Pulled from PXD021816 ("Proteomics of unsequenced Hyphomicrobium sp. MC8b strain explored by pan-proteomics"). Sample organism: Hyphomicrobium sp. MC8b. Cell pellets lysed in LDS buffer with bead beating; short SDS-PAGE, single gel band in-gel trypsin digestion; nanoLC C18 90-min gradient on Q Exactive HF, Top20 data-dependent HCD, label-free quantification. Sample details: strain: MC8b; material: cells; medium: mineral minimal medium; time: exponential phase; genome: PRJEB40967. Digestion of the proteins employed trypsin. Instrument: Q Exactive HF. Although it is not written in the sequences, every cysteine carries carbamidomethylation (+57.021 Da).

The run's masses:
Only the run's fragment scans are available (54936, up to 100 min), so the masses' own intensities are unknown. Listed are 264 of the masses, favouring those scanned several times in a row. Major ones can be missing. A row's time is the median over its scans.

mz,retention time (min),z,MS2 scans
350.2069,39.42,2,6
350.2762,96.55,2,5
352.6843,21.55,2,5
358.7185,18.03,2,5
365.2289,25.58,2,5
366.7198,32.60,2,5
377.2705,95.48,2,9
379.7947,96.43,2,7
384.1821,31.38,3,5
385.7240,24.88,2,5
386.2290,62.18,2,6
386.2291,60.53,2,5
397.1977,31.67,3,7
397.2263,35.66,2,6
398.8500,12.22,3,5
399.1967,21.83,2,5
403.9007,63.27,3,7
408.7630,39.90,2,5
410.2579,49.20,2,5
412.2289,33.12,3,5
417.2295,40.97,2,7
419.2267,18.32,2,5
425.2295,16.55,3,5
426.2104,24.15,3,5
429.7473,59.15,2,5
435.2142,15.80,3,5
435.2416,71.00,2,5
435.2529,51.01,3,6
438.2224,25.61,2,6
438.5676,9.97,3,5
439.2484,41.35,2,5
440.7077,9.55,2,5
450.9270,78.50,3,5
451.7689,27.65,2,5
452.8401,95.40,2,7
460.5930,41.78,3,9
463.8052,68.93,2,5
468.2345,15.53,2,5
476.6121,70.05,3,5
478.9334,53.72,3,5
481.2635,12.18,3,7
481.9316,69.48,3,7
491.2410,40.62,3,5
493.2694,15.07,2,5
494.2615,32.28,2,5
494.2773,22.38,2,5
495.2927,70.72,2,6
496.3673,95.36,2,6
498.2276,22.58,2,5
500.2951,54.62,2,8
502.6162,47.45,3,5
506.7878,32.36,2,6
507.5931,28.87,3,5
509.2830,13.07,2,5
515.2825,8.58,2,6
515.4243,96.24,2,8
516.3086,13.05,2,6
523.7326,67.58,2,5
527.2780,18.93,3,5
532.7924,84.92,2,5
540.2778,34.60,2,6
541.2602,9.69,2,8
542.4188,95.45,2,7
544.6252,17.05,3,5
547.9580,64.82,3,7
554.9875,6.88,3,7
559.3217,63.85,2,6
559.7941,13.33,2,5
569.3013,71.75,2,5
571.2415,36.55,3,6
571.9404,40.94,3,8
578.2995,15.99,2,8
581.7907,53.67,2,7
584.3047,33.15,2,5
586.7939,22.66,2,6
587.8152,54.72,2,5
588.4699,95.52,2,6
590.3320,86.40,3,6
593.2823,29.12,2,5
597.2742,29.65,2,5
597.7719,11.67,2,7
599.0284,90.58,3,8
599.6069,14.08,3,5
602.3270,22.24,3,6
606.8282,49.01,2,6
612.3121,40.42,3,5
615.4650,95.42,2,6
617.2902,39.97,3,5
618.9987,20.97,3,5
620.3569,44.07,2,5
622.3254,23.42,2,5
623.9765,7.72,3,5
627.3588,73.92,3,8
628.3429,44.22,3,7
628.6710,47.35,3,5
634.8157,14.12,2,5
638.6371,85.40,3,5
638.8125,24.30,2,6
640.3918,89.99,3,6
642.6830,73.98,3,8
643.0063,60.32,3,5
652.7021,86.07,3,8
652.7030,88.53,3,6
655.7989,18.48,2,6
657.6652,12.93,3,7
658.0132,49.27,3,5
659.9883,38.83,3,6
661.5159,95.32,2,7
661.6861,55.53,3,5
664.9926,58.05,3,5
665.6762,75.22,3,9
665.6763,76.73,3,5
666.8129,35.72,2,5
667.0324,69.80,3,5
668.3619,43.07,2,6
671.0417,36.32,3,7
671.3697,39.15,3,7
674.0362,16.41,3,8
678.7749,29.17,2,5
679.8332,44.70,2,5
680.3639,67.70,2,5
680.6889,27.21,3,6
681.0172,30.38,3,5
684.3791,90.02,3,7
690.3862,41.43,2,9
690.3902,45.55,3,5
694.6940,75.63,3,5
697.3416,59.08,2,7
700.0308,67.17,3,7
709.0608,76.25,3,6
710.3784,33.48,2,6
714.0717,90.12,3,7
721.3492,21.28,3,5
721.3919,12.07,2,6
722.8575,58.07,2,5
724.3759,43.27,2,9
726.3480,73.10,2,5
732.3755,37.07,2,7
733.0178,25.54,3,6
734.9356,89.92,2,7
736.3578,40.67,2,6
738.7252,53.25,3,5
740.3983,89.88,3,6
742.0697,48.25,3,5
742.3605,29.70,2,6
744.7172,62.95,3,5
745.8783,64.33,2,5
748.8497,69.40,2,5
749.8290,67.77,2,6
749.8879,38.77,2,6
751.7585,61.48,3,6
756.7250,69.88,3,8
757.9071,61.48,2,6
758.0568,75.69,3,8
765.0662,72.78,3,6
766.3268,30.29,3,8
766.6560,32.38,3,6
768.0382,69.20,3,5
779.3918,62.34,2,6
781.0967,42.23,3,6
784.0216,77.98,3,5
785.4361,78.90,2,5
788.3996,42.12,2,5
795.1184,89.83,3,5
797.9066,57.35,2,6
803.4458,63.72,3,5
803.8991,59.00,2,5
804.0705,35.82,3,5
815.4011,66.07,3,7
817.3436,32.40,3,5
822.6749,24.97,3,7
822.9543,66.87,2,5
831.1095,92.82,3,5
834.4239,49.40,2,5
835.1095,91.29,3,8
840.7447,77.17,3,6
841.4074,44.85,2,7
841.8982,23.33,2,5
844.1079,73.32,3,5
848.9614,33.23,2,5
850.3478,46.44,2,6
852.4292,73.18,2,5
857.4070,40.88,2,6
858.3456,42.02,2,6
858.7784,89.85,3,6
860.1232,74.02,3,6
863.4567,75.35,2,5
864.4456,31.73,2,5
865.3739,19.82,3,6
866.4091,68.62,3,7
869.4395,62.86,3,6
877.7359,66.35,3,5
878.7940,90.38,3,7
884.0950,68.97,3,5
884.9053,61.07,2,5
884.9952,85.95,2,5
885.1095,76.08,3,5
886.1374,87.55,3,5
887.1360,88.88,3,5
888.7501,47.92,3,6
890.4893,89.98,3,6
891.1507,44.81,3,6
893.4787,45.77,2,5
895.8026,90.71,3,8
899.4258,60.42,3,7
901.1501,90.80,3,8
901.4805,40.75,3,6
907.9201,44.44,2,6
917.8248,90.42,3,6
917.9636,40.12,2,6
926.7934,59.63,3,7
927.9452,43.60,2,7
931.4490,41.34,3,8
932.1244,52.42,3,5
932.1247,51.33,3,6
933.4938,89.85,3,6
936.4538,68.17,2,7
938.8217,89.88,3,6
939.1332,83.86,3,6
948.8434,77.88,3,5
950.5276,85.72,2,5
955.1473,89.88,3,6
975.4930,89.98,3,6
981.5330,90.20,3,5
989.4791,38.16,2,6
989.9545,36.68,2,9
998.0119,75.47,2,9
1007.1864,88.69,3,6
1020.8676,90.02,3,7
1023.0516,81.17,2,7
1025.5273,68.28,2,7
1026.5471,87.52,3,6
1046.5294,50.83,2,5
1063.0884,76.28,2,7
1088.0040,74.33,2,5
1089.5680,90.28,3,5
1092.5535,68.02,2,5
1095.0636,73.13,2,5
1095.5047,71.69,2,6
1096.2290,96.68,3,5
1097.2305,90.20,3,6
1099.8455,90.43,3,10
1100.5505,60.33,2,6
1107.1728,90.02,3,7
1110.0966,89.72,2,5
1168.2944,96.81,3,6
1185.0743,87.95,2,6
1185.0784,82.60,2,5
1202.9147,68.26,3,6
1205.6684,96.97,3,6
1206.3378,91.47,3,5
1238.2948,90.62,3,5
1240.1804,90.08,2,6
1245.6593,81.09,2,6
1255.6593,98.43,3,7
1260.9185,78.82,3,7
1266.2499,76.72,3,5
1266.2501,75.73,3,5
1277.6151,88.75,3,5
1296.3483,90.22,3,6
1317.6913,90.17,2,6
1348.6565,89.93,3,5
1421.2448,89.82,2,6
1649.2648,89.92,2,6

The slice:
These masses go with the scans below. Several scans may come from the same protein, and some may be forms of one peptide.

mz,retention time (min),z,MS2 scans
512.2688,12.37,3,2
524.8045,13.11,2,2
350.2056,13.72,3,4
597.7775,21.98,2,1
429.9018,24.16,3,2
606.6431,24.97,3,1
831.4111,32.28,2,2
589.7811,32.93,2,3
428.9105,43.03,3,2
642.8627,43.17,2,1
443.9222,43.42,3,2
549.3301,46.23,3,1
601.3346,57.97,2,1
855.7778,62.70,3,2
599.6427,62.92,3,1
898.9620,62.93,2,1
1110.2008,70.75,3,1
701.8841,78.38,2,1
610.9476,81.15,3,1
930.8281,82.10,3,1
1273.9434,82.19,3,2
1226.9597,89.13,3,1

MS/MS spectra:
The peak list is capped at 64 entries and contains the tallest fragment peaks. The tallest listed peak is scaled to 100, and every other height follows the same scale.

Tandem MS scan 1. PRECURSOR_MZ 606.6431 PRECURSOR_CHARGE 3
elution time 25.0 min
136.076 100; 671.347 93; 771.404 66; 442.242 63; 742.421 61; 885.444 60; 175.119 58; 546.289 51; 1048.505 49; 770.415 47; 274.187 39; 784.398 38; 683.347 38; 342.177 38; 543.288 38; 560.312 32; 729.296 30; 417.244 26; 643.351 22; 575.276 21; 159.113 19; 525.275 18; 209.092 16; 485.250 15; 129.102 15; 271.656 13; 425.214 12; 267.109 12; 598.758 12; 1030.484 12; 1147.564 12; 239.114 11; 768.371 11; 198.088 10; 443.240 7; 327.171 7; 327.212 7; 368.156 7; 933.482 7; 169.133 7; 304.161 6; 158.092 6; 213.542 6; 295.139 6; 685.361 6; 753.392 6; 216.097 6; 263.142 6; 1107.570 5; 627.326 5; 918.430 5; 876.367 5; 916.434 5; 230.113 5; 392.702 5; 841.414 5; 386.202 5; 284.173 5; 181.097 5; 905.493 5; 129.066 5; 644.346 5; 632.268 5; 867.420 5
Sequence: RAVDTQVYTTHEIER 99%
Peak identities: immonium Y = 136.08, b6+ = 671.35, b4+ = 442.24, a7+ = 742.42, y7+ = 885.44, y1+ = 175.12, y4+ = 546.29, y8+ = 1048.51, b7+ = 770.42, y6+ = 784.40, y5+ = 683.35, y5++ = 342.18, b5+ = 543.29, y3+ = 417.24, a6+ = 643.35, b5-H2O+ = 525.28, b4-NH3+ = 425.21, HE internal = 267.11, y8-H2O+ = 1030.48, y9+ = 1147.56, TH internal = 239.11, b6-H2O++ = 327.17, b3+ = 327.21, THE internal = 368.16, b8+ = 933.48, y2+ = 304.16, y1-NH3+ = 158.09, b7-NH3+ = 753.39, b5-H2O++ = 263.14, TQ internal = 230.11, y6++ = 392.70, y7-H2O+ = 867.42

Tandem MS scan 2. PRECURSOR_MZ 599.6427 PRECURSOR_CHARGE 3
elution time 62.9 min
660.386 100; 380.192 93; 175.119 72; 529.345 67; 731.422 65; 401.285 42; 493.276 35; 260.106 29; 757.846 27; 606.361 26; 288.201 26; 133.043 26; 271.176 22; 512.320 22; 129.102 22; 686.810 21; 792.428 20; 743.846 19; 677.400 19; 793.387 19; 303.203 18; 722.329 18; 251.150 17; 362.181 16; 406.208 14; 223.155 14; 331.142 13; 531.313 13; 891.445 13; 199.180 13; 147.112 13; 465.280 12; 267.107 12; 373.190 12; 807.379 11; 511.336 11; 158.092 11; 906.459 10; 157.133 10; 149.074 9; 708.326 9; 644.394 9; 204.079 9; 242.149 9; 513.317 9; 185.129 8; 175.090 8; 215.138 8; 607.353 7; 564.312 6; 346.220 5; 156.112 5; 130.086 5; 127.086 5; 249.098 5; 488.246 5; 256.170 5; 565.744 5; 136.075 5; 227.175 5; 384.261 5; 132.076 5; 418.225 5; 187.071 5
Sequence: LEHILADNCAMQLIR 99%
Peak identities: y5+ = 660.39, b3+ = 380.19, y1+ = 175.12, y4+ = 529.35, y6+ = 731.42, y3+ = 401.29, b4+ = 493.28, MQ internal = 260.11, b5+ = 606.36, y2+ = 288.20, immonium C(cam) = 133.04, y2-NH3+ = 271.18, y4-NH3+ = 512.32, b7+ = 792.43, b6+ = 677.40, HI internal = 251.15, b3-H2O+ = 362.18, HI-CO internal = 223.16, AMQ internal = 331.14, y7+ = 891.45, IL-CO internal = 199.18, a4+ = 465.28, EH internal = 267.11, MQL internal = 373.19, y4-H2O+ = 511.34, y1-NH3+ = 158.09, b8+ = 906.46, LA-CO internal = 157.13, QL internal = 242.15, LA internal = 185.13, a2+ = 215.14, EH-H2O internal = 249.10, IL internal = 227.18, y3-NH3+ = 384.26, AD internal = 187.07

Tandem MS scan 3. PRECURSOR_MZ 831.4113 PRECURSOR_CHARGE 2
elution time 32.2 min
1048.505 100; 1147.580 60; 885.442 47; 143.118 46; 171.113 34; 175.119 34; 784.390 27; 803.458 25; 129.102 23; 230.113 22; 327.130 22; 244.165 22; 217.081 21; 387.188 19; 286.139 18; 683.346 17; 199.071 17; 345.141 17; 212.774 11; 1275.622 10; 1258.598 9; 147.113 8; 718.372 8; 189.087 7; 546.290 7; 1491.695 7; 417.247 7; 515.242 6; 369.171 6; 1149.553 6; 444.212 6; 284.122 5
Compared with scan 1, this peptide measures about 156.10 Da lighter. Recurring here: scan 1's y1+, y3+, y4+, y5+, y6+, y7+, y8+ and y9+. Moved by the same mass: scan 1's b3+ to 171.11 (b2+ here), b4+ to 286.14 (b3+ here), b5+ to 387.19 (b4+ here), b6+ to 515.24 (b5+ here).
Sequence: AVDTQVYTTHEIER 99%
Peak identities: y8+ = 1048.51, y9+ = 1147.58, y7+ = 885.44, a2+ = 143.12, b2+ = 171.11, y1+ = 175.12, y6+ = 784.39, TQ internal = 230.11, DTQ-H2O internal = 327.13, DT internal = 217.08, b4+ = 387.19, b3+ = 286.14, y5+ = 683.35, DT-H2O internal = 199.07, DTQ internal = 345.14, y10+ = 1275.62, y10-NH3+ = 1258.60, DT-CO internal = 189.09, y4+ = 546.29, y12+ = 1491.70, y3+ = 417.25, b5+ = 515.24, b4-H2O+ = 369.17, VDTQ internal = 444.21

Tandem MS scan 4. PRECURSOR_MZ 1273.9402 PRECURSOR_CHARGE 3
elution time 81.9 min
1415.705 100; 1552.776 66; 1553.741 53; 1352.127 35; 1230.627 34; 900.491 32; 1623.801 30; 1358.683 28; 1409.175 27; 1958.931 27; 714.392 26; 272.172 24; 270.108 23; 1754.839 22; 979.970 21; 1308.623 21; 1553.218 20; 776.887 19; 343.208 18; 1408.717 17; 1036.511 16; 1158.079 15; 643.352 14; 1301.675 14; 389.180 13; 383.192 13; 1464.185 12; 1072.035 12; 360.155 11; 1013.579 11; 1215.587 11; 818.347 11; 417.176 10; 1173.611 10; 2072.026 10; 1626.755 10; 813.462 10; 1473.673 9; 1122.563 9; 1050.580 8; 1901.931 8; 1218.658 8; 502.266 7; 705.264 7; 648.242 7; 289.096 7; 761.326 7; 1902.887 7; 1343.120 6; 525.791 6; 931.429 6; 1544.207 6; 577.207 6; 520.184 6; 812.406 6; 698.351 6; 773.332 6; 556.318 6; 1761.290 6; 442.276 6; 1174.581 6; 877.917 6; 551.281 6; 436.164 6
Sequence: unassigned

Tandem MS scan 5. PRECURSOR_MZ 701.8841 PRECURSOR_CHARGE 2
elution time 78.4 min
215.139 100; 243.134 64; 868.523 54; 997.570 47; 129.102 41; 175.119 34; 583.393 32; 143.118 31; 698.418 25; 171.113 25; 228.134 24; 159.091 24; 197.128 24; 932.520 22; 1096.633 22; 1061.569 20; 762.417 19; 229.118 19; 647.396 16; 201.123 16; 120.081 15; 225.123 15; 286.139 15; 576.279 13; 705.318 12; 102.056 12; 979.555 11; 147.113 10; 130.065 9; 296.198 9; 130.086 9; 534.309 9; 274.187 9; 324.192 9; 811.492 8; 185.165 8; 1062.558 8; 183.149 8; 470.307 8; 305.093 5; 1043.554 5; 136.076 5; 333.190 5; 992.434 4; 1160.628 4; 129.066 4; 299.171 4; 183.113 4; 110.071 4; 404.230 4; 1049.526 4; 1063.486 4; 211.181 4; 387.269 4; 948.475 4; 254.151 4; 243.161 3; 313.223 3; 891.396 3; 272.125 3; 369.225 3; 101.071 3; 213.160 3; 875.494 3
Sequence: ELVEGLDIM[Oxidation]IVR 99%
Peak identities: a2+ = 215.14, b2+ = 243.13, y8-CH4SO+ = 868.52, y9-CH4SO+ = 997.57, y1+ = 175.12, y5-CH4SO+ = 583.39, y6-CH4SO+ = 698.42, y8+ = 932.52, y10-CH4SO+ = 1096.63, y9+ = 1061.57, y6+ = 762.42, y5+ = 647.40, b2-H2O+ = 225.12, VEG internal = 286.14, a1+ = 102.06, y4+ = 534.31, y2+ = 274.19, b3-H2O+ = 324.19, y4-CH4SO+ = 470.31, y9-H2O+ = 1043.55, y10+ = 1160.63, y3+ = 387.27, y7+ = 875.49

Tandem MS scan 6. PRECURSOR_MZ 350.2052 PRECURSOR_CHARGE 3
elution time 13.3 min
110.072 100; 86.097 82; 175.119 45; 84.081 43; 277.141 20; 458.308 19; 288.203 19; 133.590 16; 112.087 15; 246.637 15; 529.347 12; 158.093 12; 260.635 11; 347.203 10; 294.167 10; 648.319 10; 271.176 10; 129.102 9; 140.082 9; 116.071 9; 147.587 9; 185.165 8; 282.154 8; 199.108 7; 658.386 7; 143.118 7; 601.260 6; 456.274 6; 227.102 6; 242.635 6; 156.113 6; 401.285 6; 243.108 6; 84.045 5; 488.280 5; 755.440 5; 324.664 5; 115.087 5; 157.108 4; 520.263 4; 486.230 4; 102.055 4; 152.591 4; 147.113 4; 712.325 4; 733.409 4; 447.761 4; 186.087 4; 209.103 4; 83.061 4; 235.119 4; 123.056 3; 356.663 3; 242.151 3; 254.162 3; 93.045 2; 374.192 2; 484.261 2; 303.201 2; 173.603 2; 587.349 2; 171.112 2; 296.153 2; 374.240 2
Sequence: HRPEAGLLR 99%
Peak identities: immonium H = 110.07, immonium L/I = 86.10, y1+ = 175.12, b2-NH3+ = 277.14, y4+ = 458.31, y2+ = 288.20, immonium R-NH3 = 112.09, y5+ = 529.35, y1-NH3+ = 158.09, b4++ = 260.64, b2+ = 294.17, b6+ = 648.32, y2-NH3+ = 271.18, b2++ = 147.59, PE-CO internal = 199.11, y6+ = 658.39, GL-CO internal = 143.12, y8++ = 456.27, PE internal = 227.10, y3+ = 401.29, immonium E-H2O = 84.05, y7+ = 755.44, b6++ = 324.66, y1-H2O+ = 157.11, b4+ = 520.26, immonium E = 102.06, y8-NH3++ = 447.76, AGL internal = 242.15, RP internal = 254.16, b3-NH3+ = 374.19, GL internal = 171.11, b5++ = 296.15

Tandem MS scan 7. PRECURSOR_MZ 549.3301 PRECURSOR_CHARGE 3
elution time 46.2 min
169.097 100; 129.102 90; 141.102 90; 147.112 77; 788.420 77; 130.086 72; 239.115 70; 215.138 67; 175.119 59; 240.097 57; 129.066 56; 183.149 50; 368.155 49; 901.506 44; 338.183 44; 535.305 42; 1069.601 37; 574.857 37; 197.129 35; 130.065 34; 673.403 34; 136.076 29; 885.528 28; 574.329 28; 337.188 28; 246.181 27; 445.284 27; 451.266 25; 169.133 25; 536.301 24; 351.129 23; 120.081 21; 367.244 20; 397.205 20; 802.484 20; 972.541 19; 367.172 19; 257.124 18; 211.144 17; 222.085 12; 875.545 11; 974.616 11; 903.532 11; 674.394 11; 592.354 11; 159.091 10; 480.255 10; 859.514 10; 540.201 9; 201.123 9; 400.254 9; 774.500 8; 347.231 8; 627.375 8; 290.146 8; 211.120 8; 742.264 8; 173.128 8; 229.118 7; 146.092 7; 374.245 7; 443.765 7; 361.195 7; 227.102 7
Sequence: QQQLPLRPAGPLTVK 90%
Peak identities: y1-H2O+ = 129.10, y1+ = 147.11, y1-NH3+ = 130.09, b2-H2O+ = 239.12, b2-NH3+ = 240.10, b3-NH3+ = 368.16, y11++ = 574.86, y2+ = 246.18, b10-H2O++ = 536.30, PLR internal = 367.24, b3-H2O+ = 367.17, b2+ = 257.12, PLRPAG internal = 592.35, b4-H2O+ = 480.26, y3+ = 347.23

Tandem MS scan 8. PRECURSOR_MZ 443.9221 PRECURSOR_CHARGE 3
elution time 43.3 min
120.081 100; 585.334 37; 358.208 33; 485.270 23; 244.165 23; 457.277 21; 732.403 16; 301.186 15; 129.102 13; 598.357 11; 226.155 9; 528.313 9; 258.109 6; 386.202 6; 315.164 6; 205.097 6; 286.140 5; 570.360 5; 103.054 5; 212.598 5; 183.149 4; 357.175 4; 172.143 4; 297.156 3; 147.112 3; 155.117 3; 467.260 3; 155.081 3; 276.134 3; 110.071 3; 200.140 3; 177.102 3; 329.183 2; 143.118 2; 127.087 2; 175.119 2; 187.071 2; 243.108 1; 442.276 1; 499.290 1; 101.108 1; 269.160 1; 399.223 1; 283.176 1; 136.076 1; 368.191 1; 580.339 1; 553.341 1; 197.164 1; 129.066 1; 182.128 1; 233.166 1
Sequence: KADAVIFGAVGGPK 99%
Peak identities: immonium F = 120.08, y7+ = 585.33, y4+ = 358.21, b5+ = 485.27, y2+ = 244.17, y5+ = 457.28, y8+ = 732.40, y3+ = 301.19, y1-H2O+ = 129.10, b6+ = 598.36, y2-H2O+ = 226.16, y6+ = 528.31, ADA internal = 258.11, b4+ = 386.20, b3+ = 315.16, FG internal = 205.10, DAV internal = 286.14, a6+ = 570.36, ADAV internal = 357.18, a2+ = 172.14, b3-H2O+ = 297.16, y1+ = 147.11, b5-H2O+ = 467.26, GP internal = 155.08, FGA internal = 276.13, b2+ = 200.14, FG-CO internal = 177.10, GP-CO internal = 127.09, AD internal = 187.07, a1+ = 101.11, DAVI internal = 399.22, y3-H2O+ = 283.18, b4-H2O+ = 368.19, b6-H2O+ = 580.34, GA internal = 129.07, b2-H2O+ = 182.13

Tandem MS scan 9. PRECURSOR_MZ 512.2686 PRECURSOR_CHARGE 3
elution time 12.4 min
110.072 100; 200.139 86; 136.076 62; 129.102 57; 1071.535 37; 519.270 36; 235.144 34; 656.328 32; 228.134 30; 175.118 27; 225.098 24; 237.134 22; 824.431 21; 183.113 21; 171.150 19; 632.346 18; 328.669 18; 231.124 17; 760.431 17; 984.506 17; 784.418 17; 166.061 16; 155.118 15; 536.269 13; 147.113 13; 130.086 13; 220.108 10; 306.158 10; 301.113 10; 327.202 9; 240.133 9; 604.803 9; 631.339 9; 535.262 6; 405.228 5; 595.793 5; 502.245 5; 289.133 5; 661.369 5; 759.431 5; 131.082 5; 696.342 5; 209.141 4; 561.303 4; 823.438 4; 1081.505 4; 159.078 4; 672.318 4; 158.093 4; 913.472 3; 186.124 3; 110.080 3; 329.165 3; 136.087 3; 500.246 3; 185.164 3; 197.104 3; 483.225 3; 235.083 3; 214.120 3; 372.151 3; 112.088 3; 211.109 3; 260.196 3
Sequence: NLVHSAEKHNVMR 99%
Peak identities: immonium H = 110.07, a2+ = 200.14, y9+ = 1071.54, y4+ = 519.27, y5+ = 656.33, b2+ = 228.13, y1+ = 175.12, HS internal = 225.10, VH internal = 237.13, y5++ = 328.67, y8+ = 984.51, y6+ = 784.42, y9++ = 536.27, y2+ = 306.16, b3+ = 327.20, y10++ = 604.80, y3+ = 405.23, y10-H2O++ = 595.79, y4-NH3+ = 502.25, y2-NH3+ = 289.13, SA-CO internal = 131.08, VH-CO internal = 209.14, SA internal = 159.08, y1-NH3+ = 158.09, y7+ = 913.47, NV-CO internal = 186.12, b9-NH3++ = 500.25, HS-CO internal = 197.10, NV internal = 214.12, immonium R-NH3 = 112.09, b2-NH3+ = 211.11

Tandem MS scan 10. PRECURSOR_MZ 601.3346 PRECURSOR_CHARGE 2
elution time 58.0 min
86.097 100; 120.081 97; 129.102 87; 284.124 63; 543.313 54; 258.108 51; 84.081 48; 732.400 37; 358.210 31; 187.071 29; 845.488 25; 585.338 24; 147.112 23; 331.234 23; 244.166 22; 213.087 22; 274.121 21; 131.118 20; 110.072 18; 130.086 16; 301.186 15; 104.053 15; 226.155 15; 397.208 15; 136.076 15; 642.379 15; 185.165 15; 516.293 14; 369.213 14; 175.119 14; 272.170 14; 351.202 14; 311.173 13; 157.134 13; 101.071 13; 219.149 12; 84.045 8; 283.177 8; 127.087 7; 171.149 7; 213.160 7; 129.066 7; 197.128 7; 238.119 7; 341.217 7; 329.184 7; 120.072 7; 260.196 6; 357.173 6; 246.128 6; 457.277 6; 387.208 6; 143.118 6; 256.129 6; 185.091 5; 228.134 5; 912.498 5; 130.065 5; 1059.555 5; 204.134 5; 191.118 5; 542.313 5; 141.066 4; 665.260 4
Relative to scan 8, the neutral mass is about 128.09 Da lighter. Recurring here: scan 8's y1+, y2+, y3+, y4+, y5+, y7+ and y8+. Moved by the same mass: scan 8's b3+ to 187.07 (b2+ here), b4+ to 258.11 (b3+ here), b5+ to 357.17 (b4+ here).
Sequence: ADAVIFGAVGGPK 99%
Peak identities: immonium L/I = 86.10, immonium F = 120.08, y1-H2O+ = 129.10, b3+ = 258.11, immonium K-NH3 = 84.08, y8+ = 732.40, y4+ = 358.21, b2+ = 187.07, y9+ = 845.49, y7+ = 585.34, y1+ = 147.11, y2+ = 244.17, y1-NH3+ = 130.09, y3+ = 301.19, y2-H2O+ = 226.16, VI-CO internal = 185.17, VGGP internal = 311.17, GA-CO internal = 101.07, y3-H2O+ = 283.18, VI internal = 213.16, GA internal = 129.07, a4+ = 329.18, b4+ = 357.17, y5+ = 457.28, GAV internal = 228.13

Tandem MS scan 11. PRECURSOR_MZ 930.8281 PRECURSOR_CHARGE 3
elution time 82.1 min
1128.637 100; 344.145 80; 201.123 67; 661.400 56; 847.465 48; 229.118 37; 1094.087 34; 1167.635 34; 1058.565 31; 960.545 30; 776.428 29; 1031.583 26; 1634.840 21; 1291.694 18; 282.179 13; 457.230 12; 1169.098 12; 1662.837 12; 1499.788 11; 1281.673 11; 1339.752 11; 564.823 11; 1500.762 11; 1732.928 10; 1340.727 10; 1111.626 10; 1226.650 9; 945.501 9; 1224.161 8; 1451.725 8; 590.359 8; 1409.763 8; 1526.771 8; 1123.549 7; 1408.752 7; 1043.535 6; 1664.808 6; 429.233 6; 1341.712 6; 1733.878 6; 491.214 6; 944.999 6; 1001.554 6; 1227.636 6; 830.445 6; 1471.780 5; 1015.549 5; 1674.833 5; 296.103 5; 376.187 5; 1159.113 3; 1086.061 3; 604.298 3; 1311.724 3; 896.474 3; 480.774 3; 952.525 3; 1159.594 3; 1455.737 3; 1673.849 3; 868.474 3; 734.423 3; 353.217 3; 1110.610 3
Sequence: DLDLFANLRPAICYPALADASSLKR 99%
Peak identities: y11+ = 1128.64, b3+ = 344.15, a2+ = 201.12, y6+ = 661.40, y8+ = 847.47, b2+ = 229.12, y20++ = 1094.09, y21++ = 1167.64, b9+ = 1058.57, y9+ = 960.55, y7+ = 776.43, y10+ = 1031.58, a14+ = 1634.84, y12+ = 1291.69, b4+ = 457.23, b14+ = 1662.84, b13+ = 1499.79, y23++ = 1281.67, b12+ = 1339.75, y11++ = 564.82, y16+ = 1732.93, y11-NH3+ = 1111.63, b11+ = 1226.65, y17++ M+1 = 945.50, y22++ = 1224.16, y13+ = 1451.73, y5+ = 590.36, a4+ = 429.23, y17++ = 945.00, y18++ = 1001.55, y8-NH3+ = 830.45, a13+ = 1471.78, DLF internal = 376.19, y21-NH3++ = 1159.11, b5+ = 604.30, y9++ = 480.77, PALA internal = 353.22, y11-H2O+ = 1110.61

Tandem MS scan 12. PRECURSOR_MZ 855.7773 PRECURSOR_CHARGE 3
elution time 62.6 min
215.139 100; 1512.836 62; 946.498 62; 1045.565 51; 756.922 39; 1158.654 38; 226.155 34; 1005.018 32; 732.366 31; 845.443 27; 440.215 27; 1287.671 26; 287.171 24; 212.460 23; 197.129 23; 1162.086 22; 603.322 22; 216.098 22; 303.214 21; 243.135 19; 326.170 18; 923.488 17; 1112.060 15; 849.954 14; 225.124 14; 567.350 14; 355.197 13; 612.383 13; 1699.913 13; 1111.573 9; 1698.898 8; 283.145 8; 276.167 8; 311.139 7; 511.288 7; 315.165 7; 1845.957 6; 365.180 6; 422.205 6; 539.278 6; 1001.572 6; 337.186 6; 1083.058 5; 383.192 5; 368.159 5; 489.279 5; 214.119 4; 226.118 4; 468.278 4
Sequence: ELTGGVYFGEPKEIVTLENGEKR 99%
Peak identities: a2+ = 215.14, y13+ = 1512.84, y8+ = 946.50, y9+ = 1045.57, y13++ = 756.92, y10+ = 1158.65, PK internal = 226.16, y17++ = 1005.02, y6+ = 732.37, y7+ = 845.44, b5-H2O+ = 440.22, y11+ = 1287.67, y21++ = 1162.09, y5+ = 603.32, TGG internal = 216.10, y2+ = 303.21, b2+ = 243.14, b3-H2O+ = 326.17, y16++ = 923.49, y15++ = 849.95, b2-H2O+ = 225.12, PKEIV internal = 567.35, EPK internal = 355.20, y15+ M+1 = 1699.91, y20++ = 1111.57, y15+ = 1698.90, YF-CO internal = 283.15, YF internal = 311.14, GEK internal = 315.17, y16+ = 1845.96, b6-H2O+ = 539.28, EPK-H2O internal = 337.19, y19++ = 1083.06, b4-H2O+ = 383.19, YFG internal = 368.16, y4+ = 489.28, GGV internal = 214.12, PKEI internal = 468.28

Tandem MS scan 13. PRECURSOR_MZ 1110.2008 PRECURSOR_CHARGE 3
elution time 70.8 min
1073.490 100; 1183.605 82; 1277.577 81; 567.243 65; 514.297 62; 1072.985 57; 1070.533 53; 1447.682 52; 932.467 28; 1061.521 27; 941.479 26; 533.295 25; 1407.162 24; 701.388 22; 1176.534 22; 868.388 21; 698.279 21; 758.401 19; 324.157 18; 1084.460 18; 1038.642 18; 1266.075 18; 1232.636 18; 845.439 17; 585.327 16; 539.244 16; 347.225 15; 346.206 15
Sequence: not identified

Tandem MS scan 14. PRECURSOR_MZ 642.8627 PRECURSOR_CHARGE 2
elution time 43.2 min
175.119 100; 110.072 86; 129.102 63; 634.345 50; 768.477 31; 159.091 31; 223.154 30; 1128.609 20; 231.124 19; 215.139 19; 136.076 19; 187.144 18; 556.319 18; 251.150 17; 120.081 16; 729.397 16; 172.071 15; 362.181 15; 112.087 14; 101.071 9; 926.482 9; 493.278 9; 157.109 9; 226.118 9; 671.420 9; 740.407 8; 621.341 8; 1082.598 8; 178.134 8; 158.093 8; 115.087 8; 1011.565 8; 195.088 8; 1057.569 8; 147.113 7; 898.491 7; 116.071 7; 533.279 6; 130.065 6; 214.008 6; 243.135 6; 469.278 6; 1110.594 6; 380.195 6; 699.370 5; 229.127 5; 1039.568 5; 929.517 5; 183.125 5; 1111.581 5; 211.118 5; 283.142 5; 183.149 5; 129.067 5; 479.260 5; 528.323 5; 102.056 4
Sequence: RAGATVPSWLAR 99%
Peak identities: y1+ = 175.12, prec-NH3++ = 634.35, immonium W = 159.09, y11+ = 1128.61, b6+ = 556.32, y6+ = 729.40, immonium R-NH3 = 112.09, b9+ = 926.48, y1-H2O+ = 157.11, b8+ = 740.41, y1-NH3+ = 158.09, a10+ = 1011.57, y10+ = 1057.57, a9+ = 898.49, b11+ = 1110.59, y2-NH3+ = 229.13, b10+ = 1039.57, y8+ = 929.52, y11-NH3+ = 1111.58, b2-NH3+ = 211.12, a6+ = 528.32

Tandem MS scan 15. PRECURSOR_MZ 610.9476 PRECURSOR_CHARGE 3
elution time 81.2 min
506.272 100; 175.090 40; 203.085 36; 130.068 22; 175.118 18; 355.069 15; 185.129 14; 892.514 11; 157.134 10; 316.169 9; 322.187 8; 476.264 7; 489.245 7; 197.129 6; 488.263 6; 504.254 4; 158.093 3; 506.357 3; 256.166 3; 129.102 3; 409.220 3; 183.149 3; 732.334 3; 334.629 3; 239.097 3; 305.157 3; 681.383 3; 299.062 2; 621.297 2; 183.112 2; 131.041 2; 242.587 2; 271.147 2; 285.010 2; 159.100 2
Sequence: no peptide assigned

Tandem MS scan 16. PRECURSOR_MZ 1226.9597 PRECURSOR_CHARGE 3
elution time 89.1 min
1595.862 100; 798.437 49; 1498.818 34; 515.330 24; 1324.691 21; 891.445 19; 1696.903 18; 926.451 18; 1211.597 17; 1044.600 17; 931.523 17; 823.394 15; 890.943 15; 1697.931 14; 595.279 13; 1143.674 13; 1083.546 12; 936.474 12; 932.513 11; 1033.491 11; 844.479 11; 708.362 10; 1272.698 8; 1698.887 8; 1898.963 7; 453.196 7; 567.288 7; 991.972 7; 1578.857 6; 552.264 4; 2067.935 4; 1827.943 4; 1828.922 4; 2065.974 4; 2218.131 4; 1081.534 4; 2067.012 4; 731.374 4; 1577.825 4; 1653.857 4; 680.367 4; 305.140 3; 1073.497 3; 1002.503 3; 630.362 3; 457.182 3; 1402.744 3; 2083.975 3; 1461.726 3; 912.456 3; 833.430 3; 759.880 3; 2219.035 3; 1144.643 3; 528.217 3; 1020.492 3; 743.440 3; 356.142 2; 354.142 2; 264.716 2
Sequence: LQTDHIDIFQLHGFDAMTPPEEVLSTLDQLVR 99%
Peak identities: y14+ = 1595.86, y14++ = 798.44, y13+ = 1498.82, y4+ = 515.33, b11+ = 1324.69, b15++ M+1 = 891.45, y15+ = 1696.90, b16++ = 926.45, b10+ = 1211.60, y9+ = 1044.60, y8+ = 931.52, b7+ = 823.39, b15++ = 890.94, b5+ = 595.28, y10+ = 1143.67, b9+ = 1083.55, b8+ = 936.47, b18-H2O++ = 1033.49, y7+ = 844.48, b6+ = 708.36, y11+ = 1272.70, y17+ = 1898.96, PPEE internal = 453.20, a5+ = 567.29, b17++ = 991.97, y14-NH3+ = 1578.86, PPEEV internal = 552.26, y16+ = 1827.94, b18-H2O+ = 2065.97, y20+ = 2218.13, b12++ = 731.37, y14-H2O+ = 1577.83, a6+ = 680.37, y5+ = 630.36, HGFD internal = 457.18, b18+ = 2083.98, b12+ = 1461.73, b14++ = 833.43, b13++ = 759.88, y6+ = 743.44, PEE internal = 356.14, TDH internal = 354.14

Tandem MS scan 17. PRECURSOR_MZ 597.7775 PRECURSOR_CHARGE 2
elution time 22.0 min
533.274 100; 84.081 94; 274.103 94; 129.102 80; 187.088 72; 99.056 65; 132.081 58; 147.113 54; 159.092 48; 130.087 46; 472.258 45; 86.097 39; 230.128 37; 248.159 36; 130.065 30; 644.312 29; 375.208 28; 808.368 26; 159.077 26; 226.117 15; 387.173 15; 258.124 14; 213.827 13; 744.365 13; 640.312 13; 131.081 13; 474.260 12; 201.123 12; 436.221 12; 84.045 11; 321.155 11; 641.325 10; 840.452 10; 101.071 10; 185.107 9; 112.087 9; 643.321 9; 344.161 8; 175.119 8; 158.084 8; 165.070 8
Sequence: TGDIM[Oxidation]QPGMTK 99%
Peak identities: y5+ = 533.27, immonium K-NH3 = 84.08, b3+ = 274.10, y1-H2O+ = 129.10, y1+ = 147.11, y1-NH3+ = 130.09, immonium L/I = 86.10, y2+ = 248.16, y6-NH3+ = 644.31, y7+ = 808.37, b2+ = 159.08, y7-CH4SO+ = 744.37, a2+ = 131.08, y4+ = 436.22, immonium Q-NH3 = 84.05, immonium Q = 101.07, y6-H2O+ = 643.32

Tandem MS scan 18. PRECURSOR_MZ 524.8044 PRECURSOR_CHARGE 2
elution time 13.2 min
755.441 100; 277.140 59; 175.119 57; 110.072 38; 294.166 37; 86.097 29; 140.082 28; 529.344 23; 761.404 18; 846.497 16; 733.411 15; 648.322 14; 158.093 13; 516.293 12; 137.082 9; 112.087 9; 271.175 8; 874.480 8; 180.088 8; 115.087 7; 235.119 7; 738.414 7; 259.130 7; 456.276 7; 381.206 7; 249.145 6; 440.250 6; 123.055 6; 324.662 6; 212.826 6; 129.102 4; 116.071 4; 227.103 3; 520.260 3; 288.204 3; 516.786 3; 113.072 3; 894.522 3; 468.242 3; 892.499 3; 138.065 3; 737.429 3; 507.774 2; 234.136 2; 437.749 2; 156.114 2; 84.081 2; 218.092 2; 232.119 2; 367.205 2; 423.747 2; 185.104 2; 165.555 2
The same neutral mass as scan 6, in a different charge state and at about the same time. The peaks in common include that scan's b4+, b6+, b6++, y1+, y2+, y5+, y7+ and y8++.
Sequence: HRPEAGLLR 99%
Peak identities: y7+ = 755.44, b2-NH3+ = 277.14, y1+ = 175.12, immonium H = 110.07, b2+ = 294.17, immonium L/I = 86.10, y5+ = 529.34, b7+ = 761.40, a8+ = 846.50, a7+ = 733.41, b6+ = 648.32, y1-NH3+ = 158.09, prec-NH3++ = 516.29, immonium R-NH3 = 112.09, y2-NH3+ = 271.18, b8+ = 874.48, y7-NH3+ = 738.41, y8++ = 456.28, b7++ = 381.21, b6++ = 324.66, PE internal = 227.10, b4+ = 520.26, y2+ = 288.20, y8-NH3+ = 894.52, PEAGL internal = 468.24, y7-H2O+ = 737.43, b8++ = 437.75

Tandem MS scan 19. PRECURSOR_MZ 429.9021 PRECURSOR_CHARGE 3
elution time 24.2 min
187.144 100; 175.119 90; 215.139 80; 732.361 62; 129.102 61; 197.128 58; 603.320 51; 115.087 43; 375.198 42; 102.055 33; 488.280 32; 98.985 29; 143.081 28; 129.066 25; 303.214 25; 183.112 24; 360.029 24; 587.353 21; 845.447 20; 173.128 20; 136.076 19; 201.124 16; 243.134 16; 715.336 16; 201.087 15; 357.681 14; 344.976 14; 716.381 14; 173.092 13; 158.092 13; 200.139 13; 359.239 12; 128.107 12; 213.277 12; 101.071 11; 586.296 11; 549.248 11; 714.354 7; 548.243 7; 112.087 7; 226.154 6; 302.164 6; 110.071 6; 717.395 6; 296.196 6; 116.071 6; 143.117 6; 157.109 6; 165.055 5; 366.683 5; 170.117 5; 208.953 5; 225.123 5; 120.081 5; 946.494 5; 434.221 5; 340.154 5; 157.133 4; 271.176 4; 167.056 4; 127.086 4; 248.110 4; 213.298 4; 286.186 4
Compared with scan 12, the neutral mass is about 1277.63 Da lighter. Recurring here: scan 12's b2+, y2+, y5+, y6+, y7+ and y8+.
Sequence: EIVTLENGEKR 99%
Peak identities: y1+ = 175.12, a2+ = 215.14, y6+ = 732.36, y5+ = 603.32, a1+ = 102.06, y2+ = 303.21, y7+ = 845.45, b2+ = 243.13, y6-NH3+ = 715.34, y6-H2O++ = 357.68, y1-NH3+ = 158.09, y5-NH3+ = 586.30, y6-H2O+ = 714.35, immonium R-NH3 = 112.09, y5++ = 302.16, y1-H2O+ = 157.11, y6++ = 366.68, b2-H2O+ = 225.12, y8+ = 946.49, y2-NH3+ = 286.19

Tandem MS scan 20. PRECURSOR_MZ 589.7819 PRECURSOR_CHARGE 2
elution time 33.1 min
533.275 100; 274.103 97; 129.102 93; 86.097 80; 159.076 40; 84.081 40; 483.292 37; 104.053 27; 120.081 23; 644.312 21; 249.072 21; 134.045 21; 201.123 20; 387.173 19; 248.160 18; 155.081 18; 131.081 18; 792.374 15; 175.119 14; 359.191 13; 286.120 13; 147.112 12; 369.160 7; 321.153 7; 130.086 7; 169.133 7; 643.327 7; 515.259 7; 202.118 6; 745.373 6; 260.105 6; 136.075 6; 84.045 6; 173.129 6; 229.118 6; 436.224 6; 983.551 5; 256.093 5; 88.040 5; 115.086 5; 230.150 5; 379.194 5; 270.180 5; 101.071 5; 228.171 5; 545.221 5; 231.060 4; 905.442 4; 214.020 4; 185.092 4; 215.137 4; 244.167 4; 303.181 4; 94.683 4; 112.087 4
Relative to scan 17, this peptide measures about 15.99 Da lighter. Recurring here: scan 17's b2+, b3+, y1+, y2+, y4+ and y5+. Moved by the same mass: scan 17's y7+ to 792.37.
Sequence: TGDIMQPGMTK 99%
Peak identities: y5+ = 533.28, b3+ = 274.10, y1-H2O+ = 129.10, immonium L/I = 86.10, b2+ = 159.08, immonium K-NH3 = 84.08, immonium M = 104.05, y6-NH3+ = 644.31, DI-CO internal = 201.12, y2+ = 248.16, PG internal = 155.08, a2+ = 131.08, y7+ = 792.37, PGM internal = 286.12, y1+ = 147.11, y1-NH3+ = 130.09, y6-H2O+ = 643.33, y5-H2O+ = 515.26, MQ internal = 260.11, immonium Q-NH3 = 84.05, DI internal = 229.12, y4+ = 436.22, b3-H2O+ = 256.09, immonium D = 88.04, y2-H2O+ = 230.15, y3+ = 379.19, immonium Q = 101.07

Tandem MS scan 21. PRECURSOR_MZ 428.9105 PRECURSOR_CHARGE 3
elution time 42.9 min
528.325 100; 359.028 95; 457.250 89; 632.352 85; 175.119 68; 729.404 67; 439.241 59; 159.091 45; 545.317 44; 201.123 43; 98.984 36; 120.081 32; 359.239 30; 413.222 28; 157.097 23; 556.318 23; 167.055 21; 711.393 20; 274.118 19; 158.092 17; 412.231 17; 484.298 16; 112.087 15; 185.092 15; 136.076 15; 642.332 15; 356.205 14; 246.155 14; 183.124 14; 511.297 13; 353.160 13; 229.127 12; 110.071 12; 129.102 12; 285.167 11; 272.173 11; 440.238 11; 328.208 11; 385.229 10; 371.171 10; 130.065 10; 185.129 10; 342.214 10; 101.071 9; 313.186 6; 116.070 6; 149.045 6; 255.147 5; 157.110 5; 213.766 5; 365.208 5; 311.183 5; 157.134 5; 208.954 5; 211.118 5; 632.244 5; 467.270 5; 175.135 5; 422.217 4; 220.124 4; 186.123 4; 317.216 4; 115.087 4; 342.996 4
The same neutral mass as scan 14, in a different charge state and at about the same time. Shared peaks include that scan's b6+, y1+ and y6+.
Sequence: RAGATVPSWLAR 99%
Peak identities: a6+ = 528.33, b5+ = 457.25, y5+ = 632.35, y1+ = 175.12, y6+ = 729.40, b5-H2O+ = 439.24, immonium W = 159.09, y4+ = 545.32, TV internal = 201.12, y3+ = 359.24, PS-CO internal = 157.10, b6+ = 556.32, y6-H2O+ = 711.39, SW internal = 274.12, y1-NH3+ = 158.09, immonium R-NH3 = 112.09, PS internal = 185.09, b4+ = 356.21, y2+ = 246.16, PSW-H2O internal = 353.16, b5++ = 229.13, b3+ = 285.17, a4+ = 328.21, PSW internal = 371.17, LA internal = 185.13, y3-NH3+ = 342.21, y1-H2O+ = 157.11, y6++ = 365.21, LA-CO internal = 157.13, b2-NH3+ = 211.12, b5-H2O++ = 220.12

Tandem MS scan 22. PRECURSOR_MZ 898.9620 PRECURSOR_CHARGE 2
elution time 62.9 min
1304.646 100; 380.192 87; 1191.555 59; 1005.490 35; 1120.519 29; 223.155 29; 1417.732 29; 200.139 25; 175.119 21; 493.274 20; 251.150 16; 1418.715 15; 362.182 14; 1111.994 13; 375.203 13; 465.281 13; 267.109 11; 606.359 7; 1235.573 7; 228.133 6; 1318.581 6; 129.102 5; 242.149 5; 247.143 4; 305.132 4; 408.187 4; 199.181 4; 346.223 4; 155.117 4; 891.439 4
The same neutral mass as scan 2, in a different charge state and at about the same time. Recurring here: that scan's b3+, b4+, b5+, y1+ and y7+.
Sequence: LEHILADNCAMQLIR 99%
Peak identities: y11+ = 1304.65, b3+ = 380.19, y10+ = 1191.56, y8+ = 1005.49, y9+ = 1120.52, HI-CO internal = 223.16, y12+ = 1417.73, y1+ = 175.12, b4+ = 493.27, HI internal = 251.15, b3-H2O+ = 362.18, a4+ = 465.28, EH internal = 267.11, b5+ = 606.36, QL internal = 242.15, y7+ = 891.44

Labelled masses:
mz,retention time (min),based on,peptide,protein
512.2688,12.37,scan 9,NLVHSAEKHNVMR,a variant or close relative of leuB
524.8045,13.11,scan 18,HRPEAGLLR,leuB
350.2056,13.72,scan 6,HRPEAGLLR,leuB
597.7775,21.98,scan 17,TGDIM[Oxidation]QPGMTK,leuB
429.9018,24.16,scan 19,EIVTLENGEKR,leuB
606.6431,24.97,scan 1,RAVDTQVYTTHEIER,leuB
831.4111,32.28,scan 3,AVDTQVYTTHEIER,leuB
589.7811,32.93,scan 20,TGDIMQPGMTK,leuB
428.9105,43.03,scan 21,RAGATVPSWLAR,-
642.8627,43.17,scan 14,RAGATVPSWLAR,-
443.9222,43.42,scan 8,KADAVIFGAVGGPK,a variant or close relative of leuB
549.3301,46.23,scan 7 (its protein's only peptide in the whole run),QQQLPLRPAGPLTVK,Adenine DNA glycosylase (A0A1I7NQA6) (rests on one peptide)
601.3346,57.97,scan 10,ADAVIFGAVGGPK,a variant or close relative of leuB
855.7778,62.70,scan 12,ELTGGVYFGEPKEIVTLENGEKR,leuB
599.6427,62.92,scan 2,LEHILADNCAMQLIR,leuB
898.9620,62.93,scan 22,LEHILADNCAMQLIR,leuB
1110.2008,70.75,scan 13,unassigned,-
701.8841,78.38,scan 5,ELVEGLDIM[Oxidation]IVR,leuB
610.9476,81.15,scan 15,unassigned,-
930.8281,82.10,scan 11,DLDLFANLRPAICYPALADASSLKR,leuB
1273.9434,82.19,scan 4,unassigned,-
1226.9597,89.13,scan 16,LQTDHIDIFQLHGFDAMTPPEEVLSTLDQLVR,Aldo/keto reductase (N0B9D5)

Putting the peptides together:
- Scans 1, 2, 3, 5, 6, 8, 9, 10, 11, 12, 17, 18, 19, 20 and 22: 12 peptides of 3-isopropylmalate dehydrogenase (leuB, N0B7P7, Hyphomicrobium denitrificans) or of its close relatives.